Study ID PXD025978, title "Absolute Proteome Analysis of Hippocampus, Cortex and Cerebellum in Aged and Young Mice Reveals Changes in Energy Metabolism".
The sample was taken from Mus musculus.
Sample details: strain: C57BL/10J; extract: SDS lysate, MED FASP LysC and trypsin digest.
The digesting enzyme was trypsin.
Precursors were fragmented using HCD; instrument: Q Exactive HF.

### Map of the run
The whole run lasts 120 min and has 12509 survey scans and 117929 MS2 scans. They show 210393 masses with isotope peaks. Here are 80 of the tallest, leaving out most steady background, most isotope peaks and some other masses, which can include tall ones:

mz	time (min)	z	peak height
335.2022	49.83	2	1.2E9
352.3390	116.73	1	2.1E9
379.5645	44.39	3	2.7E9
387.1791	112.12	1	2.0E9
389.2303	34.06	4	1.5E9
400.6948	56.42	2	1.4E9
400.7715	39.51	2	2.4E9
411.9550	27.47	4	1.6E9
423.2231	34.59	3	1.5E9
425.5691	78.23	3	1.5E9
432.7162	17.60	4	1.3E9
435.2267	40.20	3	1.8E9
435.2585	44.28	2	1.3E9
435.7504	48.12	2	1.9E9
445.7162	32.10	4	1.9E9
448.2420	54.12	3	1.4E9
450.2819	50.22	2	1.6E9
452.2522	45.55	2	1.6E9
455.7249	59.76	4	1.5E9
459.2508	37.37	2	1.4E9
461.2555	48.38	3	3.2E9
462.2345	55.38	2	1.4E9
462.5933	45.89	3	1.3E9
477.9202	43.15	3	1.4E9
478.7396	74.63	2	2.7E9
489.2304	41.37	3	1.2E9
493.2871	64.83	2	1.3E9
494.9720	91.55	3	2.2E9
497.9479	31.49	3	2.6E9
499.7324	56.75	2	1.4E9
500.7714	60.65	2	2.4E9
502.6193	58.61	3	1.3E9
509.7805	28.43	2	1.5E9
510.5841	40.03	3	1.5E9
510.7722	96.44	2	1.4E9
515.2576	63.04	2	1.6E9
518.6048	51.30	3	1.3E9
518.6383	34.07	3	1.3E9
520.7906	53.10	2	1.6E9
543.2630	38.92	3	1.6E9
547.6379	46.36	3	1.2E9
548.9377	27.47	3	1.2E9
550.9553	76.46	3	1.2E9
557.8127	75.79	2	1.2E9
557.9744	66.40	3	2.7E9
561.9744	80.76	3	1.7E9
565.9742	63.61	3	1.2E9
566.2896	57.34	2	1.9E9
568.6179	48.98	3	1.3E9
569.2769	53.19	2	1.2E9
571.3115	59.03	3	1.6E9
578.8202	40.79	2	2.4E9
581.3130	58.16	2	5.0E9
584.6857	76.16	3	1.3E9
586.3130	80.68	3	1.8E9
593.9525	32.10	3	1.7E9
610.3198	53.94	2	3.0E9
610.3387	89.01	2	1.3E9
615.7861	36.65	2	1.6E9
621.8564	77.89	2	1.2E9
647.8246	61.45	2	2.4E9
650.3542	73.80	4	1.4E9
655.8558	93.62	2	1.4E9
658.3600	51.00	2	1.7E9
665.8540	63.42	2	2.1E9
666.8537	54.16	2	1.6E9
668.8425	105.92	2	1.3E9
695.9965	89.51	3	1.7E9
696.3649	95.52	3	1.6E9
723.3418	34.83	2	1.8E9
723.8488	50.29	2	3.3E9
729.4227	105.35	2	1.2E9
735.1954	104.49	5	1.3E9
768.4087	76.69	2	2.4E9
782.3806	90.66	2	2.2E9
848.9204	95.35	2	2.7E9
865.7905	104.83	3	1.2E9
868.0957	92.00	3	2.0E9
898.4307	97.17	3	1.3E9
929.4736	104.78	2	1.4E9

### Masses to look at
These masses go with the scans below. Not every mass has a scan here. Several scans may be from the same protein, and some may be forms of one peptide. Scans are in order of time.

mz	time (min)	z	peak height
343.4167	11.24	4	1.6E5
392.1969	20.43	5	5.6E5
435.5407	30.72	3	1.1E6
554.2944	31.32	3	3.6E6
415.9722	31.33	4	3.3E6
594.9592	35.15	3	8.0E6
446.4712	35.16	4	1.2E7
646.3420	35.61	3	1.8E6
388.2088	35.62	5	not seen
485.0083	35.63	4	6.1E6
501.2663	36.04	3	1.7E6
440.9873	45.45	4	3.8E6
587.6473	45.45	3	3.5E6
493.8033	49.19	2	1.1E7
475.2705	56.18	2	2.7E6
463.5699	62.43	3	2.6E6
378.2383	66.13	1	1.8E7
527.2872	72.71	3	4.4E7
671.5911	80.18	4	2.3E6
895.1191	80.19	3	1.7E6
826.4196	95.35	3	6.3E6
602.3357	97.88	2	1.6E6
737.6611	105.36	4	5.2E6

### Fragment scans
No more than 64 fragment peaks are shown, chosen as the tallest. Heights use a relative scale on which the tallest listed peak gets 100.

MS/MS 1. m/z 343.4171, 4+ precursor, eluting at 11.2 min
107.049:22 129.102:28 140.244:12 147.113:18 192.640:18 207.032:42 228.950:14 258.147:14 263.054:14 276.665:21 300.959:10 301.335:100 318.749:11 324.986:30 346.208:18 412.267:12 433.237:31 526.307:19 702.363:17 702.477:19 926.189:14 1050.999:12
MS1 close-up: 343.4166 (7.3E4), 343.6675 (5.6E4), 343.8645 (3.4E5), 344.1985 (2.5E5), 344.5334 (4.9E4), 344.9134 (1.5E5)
Peptide call: no reliable match

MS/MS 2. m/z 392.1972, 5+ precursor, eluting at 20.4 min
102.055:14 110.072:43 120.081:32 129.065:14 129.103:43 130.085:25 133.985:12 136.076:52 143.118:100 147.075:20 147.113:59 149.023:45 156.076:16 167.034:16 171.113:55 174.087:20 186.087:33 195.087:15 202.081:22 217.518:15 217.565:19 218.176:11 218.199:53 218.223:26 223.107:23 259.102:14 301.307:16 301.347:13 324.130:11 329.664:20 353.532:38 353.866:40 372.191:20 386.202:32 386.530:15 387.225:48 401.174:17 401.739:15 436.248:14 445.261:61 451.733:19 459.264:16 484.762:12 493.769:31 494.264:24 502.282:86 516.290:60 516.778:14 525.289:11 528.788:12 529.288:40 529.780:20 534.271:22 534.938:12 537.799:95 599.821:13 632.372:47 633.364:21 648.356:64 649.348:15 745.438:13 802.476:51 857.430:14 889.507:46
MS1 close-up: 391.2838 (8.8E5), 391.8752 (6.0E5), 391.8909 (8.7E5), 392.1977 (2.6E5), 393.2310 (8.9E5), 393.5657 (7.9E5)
Peptide call: no reliable match

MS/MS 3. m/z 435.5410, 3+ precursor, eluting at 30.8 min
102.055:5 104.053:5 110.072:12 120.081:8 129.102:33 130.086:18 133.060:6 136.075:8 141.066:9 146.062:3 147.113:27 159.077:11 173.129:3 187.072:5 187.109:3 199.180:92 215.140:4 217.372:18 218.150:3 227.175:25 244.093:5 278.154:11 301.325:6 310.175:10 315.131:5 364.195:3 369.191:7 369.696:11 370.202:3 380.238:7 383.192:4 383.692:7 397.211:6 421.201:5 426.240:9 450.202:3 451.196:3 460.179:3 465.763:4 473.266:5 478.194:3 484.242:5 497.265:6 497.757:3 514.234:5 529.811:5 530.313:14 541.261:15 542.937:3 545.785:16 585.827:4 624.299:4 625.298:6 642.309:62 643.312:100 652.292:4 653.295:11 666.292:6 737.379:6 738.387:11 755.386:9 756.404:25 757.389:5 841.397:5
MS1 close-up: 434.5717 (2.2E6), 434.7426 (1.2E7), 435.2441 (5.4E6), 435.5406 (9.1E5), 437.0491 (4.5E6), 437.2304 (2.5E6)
Peptide call: GEADRHVFDMK
Probability: 0.80
Could also be: another sequence or form, probability 0.20
Assignments:
ion	m/z
immonium E	102.06
immonium M	104.05
immonium H	110.07
immonium F	120.08
y1-H2O	129.10
y1-NH3	130.09
y1	147.11
a2	159.08
b2	187.07
y2	278.15
b7++	383.19
b9++	514.23
y10++	624.30
b6	666.29

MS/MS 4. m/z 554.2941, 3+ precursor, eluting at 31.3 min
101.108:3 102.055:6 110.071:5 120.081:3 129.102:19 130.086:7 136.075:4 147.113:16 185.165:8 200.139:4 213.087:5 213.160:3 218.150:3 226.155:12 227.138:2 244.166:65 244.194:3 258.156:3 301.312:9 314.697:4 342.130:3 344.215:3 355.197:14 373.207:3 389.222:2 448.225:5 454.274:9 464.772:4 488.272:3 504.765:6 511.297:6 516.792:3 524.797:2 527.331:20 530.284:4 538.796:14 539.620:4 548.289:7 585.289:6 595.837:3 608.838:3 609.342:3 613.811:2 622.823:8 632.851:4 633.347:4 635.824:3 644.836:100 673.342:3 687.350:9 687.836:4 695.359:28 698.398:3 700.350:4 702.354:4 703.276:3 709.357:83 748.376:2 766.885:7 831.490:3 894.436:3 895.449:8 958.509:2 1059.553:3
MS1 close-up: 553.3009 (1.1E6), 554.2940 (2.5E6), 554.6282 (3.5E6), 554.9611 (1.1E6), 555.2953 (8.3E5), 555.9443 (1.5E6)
Peptide call: TRTIRSPYTPDEPK
Probability: 0.99
Assignments:
ion	m/z
immonium K	101.11
immonium E	102.06
y1-H2O	129.10
y1-NH3	130.09
immonium Y	136.08
y1	147.11
int PD	213.09
y2-H2O	226.16
y2-NH3	227.14
y2	244.17
b2	258.16
b5++	314.70
int PDE	342.13
y3-H2O	355.20
y3	373.21
b4-H2O	454.27
b8++	488.27
b9-NH3++	530.28
b9++	538.80
precursor-H2O+++	548.29
y5	585.29
b11-H2O++	635.82
b11++	644.84
b6-NH3	698.40
b12-H2O++	700.35
b12++	709.36
b8-NH3	958.51
b9-NH3	1059.55

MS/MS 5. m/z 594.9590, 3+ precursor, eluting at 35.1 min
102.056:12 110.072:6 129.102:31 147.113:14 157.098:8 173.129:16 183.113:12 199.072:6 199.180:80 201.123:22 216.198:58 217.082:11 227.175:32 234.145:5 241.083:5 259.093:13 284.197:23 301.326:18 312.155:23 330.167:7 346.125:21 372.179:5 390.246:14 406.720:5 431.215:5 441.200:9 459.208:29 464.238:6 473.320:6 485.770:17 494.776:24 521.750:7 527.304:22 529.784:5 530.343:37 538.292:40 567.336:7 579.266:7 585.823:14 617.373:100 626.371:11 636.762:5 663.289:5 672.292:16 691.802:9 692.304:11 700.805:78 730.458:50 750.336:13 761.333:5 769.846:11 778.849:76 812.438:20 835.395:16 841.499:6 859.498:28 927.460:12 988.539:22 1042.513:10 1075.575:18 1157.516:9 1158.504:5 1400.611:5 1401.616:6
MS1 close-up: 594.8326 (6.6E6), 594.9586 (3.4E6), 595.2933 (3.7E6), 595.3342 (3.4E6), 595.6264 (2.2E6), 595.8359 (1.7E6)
Peptide call: ILGVGGEDDDGEVHRSK
Probability: 0.99
Assignments:
ion	m/z
immonium E	102.06
immonium H	110.07
y1-H2O	129.10
y1	147.11
int GV	157.10
a2	199.18
b2	227.18
y2	234.15
b3	284.20
y3	390.25
y7++	406.72
y8++	464.24
y9++	521.75
y4	527.30
y10++	579.27
y5	626.37
y12-H2O++	663.29
y12++	672.29
y13-H2O++	691.80
y13-NH3++	692.30
y13++	700.81
y14++	750.34
y15-H2O++	769.85
y15++	778.85
y7	812.44
y16++	835.40
y8	927.46
y13	1400.61
y13 M+1	1401.62

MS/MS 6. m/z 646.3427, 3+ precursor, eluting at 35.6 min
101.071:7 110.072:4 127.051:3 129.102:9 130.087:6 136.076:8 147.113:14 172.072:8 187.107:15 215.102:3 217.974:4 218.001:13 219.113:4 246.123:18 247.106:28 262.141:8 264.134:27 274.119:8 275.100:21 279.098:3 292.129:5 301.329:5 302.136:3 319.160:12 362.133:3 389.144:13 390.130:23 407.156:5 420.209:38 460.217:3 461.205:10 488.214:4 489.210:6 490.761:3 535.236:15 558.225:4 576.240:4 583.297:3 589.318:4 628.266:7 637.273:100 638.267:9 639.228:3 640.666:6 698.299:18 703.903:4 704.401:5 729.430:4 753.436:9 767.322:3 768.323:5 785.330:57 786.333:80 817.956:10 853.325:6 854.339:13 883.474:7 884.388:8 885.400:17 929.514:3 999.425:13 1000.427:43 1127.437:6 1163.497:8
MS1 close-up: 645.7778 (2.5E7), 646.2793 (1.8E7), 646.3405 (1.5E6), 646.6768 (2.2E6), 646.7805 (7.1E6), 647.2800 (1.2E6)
Peptide call: GNMEVARIHAENAIRQK
Probability: 0.90
Assignments:
ion	m/z
immonium Q	101.07
immonium H	110.07
y1-H2O	129.10
y1-NH3	130.09
y1	147.11
b2	172.07
y15+++	589.32
precursor-NH3+++	640.67
y12++	703.90
y12++ M+1	704.40
y6	729.43
y13++	753.44
y14++	817.96
y15++	883.47
y8	929.51
Further peaks fit a co-eluting peptide: QYDVSYDTGDK, 2+, precursor 645.78. Ions: y2 262.14, b2 292.13, y3 319.16, b3 407.16, y4 420.21, y5 535.24, y6 698.30, y7 785.33, y9 999.43

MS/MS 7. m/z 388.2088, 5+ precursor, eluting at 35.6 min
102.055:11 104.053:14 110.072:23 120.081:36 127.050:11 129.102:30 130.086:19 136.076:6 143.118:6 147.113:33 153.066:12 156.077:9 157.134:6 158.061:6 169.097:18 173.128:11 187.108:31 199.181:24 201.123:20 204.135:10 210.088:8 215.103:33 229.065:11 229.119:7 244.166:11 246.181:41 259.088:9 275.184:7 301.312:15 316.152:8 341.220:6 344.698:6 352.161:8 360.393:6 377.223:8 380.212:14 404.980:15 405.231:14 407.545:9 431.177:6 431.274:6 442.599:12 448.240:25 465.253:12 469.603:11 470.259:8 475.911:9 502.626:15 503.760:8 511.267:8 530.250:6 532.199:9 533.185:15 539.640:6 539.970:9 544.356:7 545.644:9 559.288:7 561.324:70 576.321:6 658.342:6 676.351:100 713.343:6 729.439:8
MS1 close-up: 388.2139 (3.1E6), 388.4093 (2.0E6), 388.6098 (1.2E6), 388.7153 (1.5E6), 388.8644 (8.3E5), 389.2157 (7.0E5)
Peptide call: GNMEVARIHAENAIRQK
Probability: 0.99
Assignments:
ion	m/z
immonium E	102.06
immonium M	104.05
immonium H	110.07
y1-H2O	129.10
y1-NH3	130.09
y1	147.11
y3	431.27
y12+++	469.60
y13+++	502.63
y4	544.36
y14+++	545.64
y6	729.44

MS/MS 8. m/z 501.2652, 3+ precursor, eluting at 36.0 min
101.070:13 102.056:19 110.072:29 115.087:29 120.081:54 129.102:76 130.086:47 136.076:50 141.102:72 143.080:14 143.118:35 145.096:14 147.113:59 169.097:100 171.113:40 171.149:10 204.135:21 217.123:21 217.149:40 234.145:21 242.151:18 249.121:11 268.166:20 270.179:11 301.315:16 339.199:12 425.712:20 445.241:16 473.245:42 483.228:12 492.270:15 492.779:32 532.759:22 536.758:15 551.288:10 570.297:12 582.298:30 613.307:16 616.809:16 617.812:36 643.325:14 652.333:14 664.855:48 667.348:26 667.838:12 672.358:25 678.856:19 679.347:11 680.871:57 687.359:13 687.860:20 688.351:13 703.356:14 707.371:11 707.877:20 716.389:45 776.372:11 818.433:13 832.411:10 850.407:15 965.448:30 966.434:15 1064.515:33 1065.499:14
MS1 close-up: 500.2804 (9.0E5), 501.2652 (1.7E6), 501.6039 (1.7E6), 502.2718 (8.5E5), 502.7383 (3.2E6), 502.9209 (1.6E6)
Peptide call: PAVAVVDNGRGMTSK
Probability: 0.99
Assignments:
ion	m/z
y1-H2O	129.10
y1-NH3	130.09
a2	141.10
y1	147.11
b2	169.10
y2	234.15
int AVA	242.15
b3	268.17
int VAV	270.18
b4	339.20
y8++	425.71
y9++	483.23
y10++	532.76
y11++	582.30
y12++	617.81
y13++	667.35
y6	679.35
y8-H2O	832.41
y9	965.45
y10	1064.52

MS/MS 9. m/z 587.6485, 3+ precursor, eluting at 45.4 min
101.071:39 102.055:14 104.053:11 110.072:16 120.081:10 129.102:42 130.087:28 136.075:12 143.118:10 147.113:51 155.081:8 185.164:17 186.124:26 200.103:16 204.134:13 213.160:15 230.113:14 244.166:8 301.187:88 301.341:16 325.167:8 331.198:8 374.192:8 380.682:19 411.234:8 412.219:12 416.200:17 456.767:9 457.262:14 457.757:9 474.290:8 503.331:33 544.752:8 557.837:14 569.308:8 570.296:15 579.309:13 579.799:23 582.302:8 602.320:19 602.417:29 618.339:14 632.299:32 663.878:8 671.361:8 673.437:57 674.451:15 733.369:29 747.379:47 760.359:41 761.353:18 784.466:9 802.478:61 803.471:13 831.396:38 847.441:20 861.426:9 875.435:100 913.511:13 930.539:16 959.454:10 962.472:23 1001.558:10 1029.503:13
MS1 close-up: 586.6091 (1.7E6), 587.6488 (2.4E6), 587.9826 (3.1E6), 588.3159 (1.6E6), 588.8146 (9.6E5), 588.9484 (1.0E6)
Peptide call: NVRMMQAQEAVSRIK
Probability: 0.99
Assignments:
ion	m/z
immonium Q	101.07
immonium E	102.06
immonium M	104.05
y1-H2O	129.10
y1-NH3	130.09
y1	147.11
a2	186.12
b6++	380.68
b7++	416.20
y8-H2O++	456.77
y8-NH3++	457.26
y4	503.33
b9++	544.75
b5	632.30
y6	673.44
b6	760.36
y7-H2O	784.47
y7	802.48
b7	831.40
y8-NH3	913.51
y8	930.54
b8	959.45

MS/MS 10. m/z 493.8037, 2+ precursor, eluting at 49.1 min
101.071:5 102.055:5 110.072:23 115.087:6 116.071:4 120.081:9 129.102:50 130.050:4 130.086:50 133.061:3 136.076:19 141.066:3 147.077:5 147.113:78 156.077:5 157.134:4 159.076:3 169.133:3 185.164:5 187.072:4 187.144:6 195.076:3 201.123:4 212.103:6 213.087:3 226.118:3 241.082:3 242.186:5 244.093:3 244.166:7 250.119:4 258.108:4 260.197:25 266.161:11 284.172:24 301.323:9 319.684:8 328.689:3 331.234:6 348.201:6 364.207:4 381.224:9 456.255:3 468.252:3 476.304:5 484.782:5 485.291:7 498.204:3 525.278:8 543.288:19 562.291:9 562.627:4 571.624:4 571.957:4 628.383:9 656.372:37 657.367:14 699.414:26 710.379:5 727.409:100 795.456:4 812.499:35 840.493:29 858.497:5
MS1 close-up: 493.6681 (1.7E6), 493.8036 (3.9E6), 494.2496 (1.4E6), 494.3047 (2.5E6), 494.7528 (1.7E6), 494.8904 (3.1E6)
Peptide call: RDAISLAIK
Probability: 0.98
Assignments:
ion	m/z
y1-H2O	129.10
y1-NH3	130.09
y1	147.11
int DA-CO	159.08
int DA	187.07
int IS	201.12
y2-H2O	242.19
y2	260.20
b6-H2O++	319.68
b6++	328.69
y3	331.23
b7++	364.21
b4	456.26
precursor-NH3++	485.29
b5-H2O	525.28
b5	543.29
b6	656.37
a7	699.41
b7-NH3	710.38
b7	727.41
a8	812.50
b8	840.49

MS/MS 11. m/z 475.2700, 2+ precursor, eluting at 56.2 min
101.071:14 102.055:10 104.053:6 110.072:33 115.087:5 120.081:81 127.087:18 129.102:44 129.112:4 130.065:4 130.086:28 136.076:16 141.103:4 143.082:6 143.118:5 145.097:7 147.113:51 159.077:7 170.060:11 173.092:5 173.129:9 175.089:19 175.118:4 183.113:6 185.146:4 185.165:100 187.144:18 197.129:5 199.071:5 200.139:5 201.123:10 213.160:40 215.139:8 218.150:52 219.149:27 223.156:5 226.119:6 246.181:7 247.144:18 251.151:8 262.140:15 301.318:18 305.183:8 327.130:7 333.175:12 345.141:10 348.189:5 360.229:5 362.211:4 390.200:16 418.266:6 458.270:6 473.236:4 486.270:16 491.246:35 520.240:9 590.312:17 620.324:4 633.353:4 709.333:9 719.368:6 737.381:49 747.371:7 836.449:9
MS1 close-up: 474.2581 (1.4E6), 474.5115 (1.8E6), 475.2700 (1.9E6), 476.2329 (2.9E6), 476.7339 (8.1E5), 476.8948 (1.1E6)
Peptide call: unassigned

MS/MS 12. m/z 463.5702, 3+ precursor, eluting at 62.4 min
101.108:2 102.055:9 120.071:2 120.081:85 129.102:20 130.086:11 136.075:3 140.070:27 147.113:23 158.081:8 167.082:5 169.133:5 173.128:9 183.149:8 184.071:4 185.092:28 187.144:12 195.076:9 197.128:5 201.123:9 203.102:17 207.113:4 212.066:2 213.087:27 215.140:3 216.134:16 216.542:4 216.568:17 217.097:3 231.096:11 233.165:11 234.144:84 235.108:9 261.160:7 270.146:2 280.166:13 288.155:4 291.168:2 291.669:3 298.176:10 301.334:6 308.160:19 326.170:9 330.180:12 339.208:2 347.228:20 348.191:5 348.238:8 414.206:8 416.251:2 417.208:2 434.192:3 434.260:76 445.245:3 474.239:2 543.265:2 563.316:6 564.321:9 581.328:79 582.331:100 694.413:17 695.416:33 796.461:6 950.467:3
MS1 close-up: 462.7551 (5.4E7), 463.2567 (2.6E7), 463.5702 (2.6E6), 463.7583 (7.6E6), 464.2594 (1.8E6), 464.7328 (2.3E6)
Peptide call: NNPIYQFHIDK
Probability: 0.90
Assignments:
ion	m/z
immonium K	101.11
immonium F	120.08
y1-H2O	129.10
y1-NH3	130.09
immonium Y	136.08
y1	147.11
b2-NH3	212.07
y5++	330.18
y7	950.47

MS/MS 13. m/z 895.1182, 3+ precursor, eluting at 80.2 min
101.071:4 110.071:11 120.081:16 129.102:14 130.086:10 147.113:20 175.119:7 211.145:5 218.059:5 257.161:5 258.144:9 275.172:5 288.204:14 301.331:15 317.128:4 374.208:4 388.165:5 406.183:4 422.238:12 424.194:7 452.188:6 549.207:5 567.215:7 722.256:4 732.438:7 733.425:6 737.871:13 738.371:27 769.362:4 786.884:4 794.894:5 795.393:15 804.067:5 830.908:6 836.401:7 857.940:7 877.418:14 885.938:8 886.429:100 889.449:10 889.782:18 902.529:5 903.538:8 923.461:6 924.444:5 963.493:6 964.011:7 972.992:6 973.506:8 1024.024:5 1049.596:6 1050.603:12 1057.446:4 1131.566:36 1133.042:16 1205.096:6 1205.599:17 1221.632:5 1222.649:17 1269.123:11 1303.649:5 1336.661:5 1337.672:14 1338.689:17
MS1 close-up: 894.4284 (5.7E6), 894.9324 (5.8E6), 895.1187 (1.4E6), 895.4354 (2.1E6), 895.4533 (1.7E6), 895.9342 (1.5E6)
Peptide call: NCVAIAADRRFGIQAQMVTTDFQK
Probability: 0.90
Assignments:
ion	m/z
immonium Q	101.07
immonium F	120.08
y1-H2O	129.10
y1-NH3	130.09
y1	147.11
b2	218.06
y2-H2O	257.16
y2-NH3	258.14
y2	275.17
b3	317.13
b4	388.17
y3	422.24
b16++	857.94
precursor-NH3+++	889.45
precursor-NH3+++ M+1	889.78
b17++	923.46
y16++	963.49
b18++	972.99
b21++	1131.57
b22++	1205.10
b23++	1269.12
Further peaks fit a co-eluting peptide: EANHDGDFGITLTELR, 2+, precursor 894.43. Ions: y1 175.12, y2 288.20, b4 452.19, b5 567.22, y8 902.53, y9 1049.60

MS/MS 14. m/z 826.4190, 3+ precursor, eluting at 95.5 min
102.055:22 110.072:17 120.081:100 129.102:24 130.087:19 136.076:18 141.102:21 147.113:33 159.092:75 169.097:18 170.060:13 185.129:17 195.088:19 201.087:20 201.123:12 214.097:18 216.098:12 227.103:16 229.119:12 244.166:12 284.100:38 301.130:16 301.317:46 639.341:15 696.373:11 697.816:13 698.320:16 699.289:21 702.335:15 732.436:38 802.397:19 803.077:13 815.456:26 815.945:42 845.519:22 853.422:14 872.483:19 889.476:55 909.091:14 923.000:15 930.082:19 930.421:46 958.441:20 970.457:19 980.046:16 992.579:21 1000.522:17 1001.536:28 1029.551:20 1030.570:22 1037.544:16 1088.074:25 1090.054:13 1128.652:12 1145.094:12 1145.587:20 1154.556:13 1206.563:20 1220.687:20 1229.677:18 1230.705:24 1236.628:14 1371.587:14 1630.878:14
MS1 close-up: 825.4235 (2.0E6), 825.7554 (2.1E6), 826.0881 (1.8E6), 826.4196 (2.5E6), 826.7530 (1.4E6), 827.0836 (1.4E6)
Peptide call: APEGESQPMTEVDLFISTQRIK via the M+1 peak
Probability: 0.90
Assignments:
ion	m/z
immonium E	102.06
immonium F	120.08
y1-H2O	129.10
y1-NH3	130.09
a2	141.10
y1	147.11
b2	169.10
b7	699.29
y6	732.44
y7	845.52
y15++	889.48
y8	992.58
y19++	1090.05
y20-H2O++	1145.59
y20++	1154.56
y10	1220.69
b13	1371.59

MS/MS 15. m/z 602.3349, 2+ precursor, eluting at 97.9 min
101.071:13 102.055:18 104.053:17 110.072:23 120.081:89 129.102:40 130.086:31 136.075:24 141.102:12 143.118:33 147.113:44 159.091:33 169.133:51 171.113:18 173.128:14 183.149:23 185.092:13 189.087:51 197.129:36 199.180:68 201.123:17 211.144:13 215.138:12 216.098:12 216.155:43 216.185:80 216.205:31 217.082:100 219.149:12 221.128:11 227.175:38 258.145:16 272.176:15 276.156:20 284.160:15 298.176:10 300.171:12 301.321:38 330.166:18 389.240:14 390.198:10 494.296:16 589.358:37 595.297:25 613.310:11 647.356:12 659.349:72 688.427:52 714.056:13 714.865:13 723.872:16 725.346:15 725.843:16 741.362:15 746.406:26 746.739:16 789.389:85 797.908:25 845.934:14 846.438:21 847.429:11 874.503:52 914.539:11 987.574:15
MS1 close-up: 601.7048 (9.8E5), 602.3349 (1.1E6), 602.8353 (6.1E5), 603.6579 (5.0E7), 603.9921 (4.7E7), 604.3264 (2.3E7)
Peptide call: SELWVSLIEK
Probability: 0.99
Assignments:
ion	m/z
immonium E	102.06
y1-H2O	129.10
y1-NH3	130.09
y1	147.11
immonium W	159.09
a2	189.09
b2	217.08
y2-H2O	258.15
y2	276.16
b3	330.17
y3	389.24
y8++	494.30
y5	589.36
y6	688.43
y7	874.50

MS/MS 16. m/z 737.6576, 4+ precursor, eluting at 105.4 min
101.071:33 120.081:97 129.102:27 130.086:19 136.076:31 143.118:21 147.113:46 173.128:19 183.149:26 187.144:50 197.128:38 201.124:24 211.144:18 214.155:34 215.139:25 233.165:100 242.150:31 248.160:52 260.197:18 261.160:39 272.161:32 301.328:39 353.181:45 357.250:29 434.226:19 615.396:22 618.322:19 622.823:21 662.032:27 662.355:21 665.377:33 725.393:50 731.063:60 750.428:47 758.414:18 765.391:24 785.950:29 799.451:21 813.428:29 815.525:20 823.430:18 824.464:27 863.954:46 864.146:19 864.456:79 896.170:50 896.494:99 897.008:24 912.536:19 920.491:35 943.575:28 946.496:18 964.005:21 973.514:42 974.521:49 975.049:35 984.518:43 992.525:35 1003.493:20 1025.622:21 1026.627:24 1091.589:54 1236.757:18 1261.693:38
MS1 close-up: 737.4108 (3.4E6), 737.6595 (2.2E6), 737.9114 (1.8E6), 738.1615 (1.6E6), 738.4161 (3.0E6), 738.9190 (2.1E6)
Peptide call: IFPMGDR(cit)LYIGLAGLATDVQTVAQRLK
Probability: 0.25
Could also be: IFPMGDRLYIGLAGLATDVQTVAQRLK via the M+1 peak, probability 0.10; another sequence or form, probability 0.65
Either deamidation, or the instrument picked a heavier isotope.
Assignments (first sequence):
ion	m/z
immonium Q	101.07
immonium F	120.08
y1-H2O	129.10
y1-NH3	130.09
immonium Y	136.08
y1	147.11
a2	233.17
int GLA	242.15
y2	260.20
b2	261.16
int TVA	272.16
y5	615.40
y12++	665.38
y14++	750.43
y15++	785.95
y24+++	864.15
y25+++	896.49
y8	943.58
y9-NH3	1025.62
y9-NH3 M+1	1026.63

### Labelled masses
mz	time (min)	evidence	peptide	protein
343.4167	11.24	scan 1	unknown	-
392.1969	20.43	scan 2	unknown	-
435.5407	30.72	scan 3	GEADRHVFDMK (uncertain)	Gtpbp4, if the peptide is right
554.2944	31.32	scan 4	TRTIRSPYTPDEPK	Apba1
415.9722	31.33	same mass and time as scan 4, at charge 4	TRTIRSPYTPDEPK	Apba1
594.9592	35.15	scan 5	ILGVGGEDDDGEVHRSK	Trp53i11
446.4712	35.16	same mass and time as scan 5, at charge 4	ILGVGGEDDDGEVHRSK	Trp53i11
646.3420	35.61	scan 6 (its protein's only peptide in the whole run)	GNMEVARIHAENAIRQK	Chmp1b1 (rests on one peptide)
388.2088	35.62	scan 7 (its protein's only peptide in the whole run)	GNMEVARIHAENAIRQK	Chmp1b1 (rests on one peptide)
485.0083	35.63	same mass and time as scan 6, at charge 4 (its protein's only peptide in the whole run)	GNMEVARIHAENAIRQK	Chmp1b1 (rests on one peptide)
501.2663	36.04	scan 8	PAVAVVDNGRGMTSK	Smchd1
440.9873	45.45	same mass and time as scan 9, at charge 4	NVRMMQAQEAVSRIK	Apba1
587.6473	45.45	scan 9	NVRMMQAQEAVSRIK	Apba1
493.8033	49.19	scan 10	RDAISLAIK	Apba1
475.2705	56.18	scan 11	unknown	-
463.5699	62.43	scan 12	NNPIYQFHIDK	Capn7
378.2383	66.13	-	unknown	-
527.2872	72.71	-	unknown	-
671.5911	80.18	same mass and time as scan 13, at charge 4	NCVAIAADRRFGIQAQMVTTDFQK	Psmb3
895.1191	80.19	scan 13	NCVAIAADRRFGIQAQMVTTDFQK	Psmb3
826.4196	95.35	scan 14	APEGESQPMTEVDLFISTQRIK via the M+1 peak	Apba1
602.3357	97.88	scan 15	SELWVSLIEK	Capn7
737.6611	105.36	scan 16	IFPMGDR(cit)LYIGLAGLATDVQTVAQRLK (only a guess)	Psmb3, if the peptide is right

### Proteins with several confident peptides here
- Scans 4, 9, 10 and 14: 4 peptides of Amyloid-beta A4 precursor protein-binding family A member 1 (Apba1, B2RUJ5). These scans cover residues 348-356, 367-380, 485-499 and 511-532 of its 842 residues.
- Scans 12 and 15: 2 peptides of Calpain-7 (Capn7, Q9R1S8). These scans cover residues 368-377 and 713-723 of its 813 residues.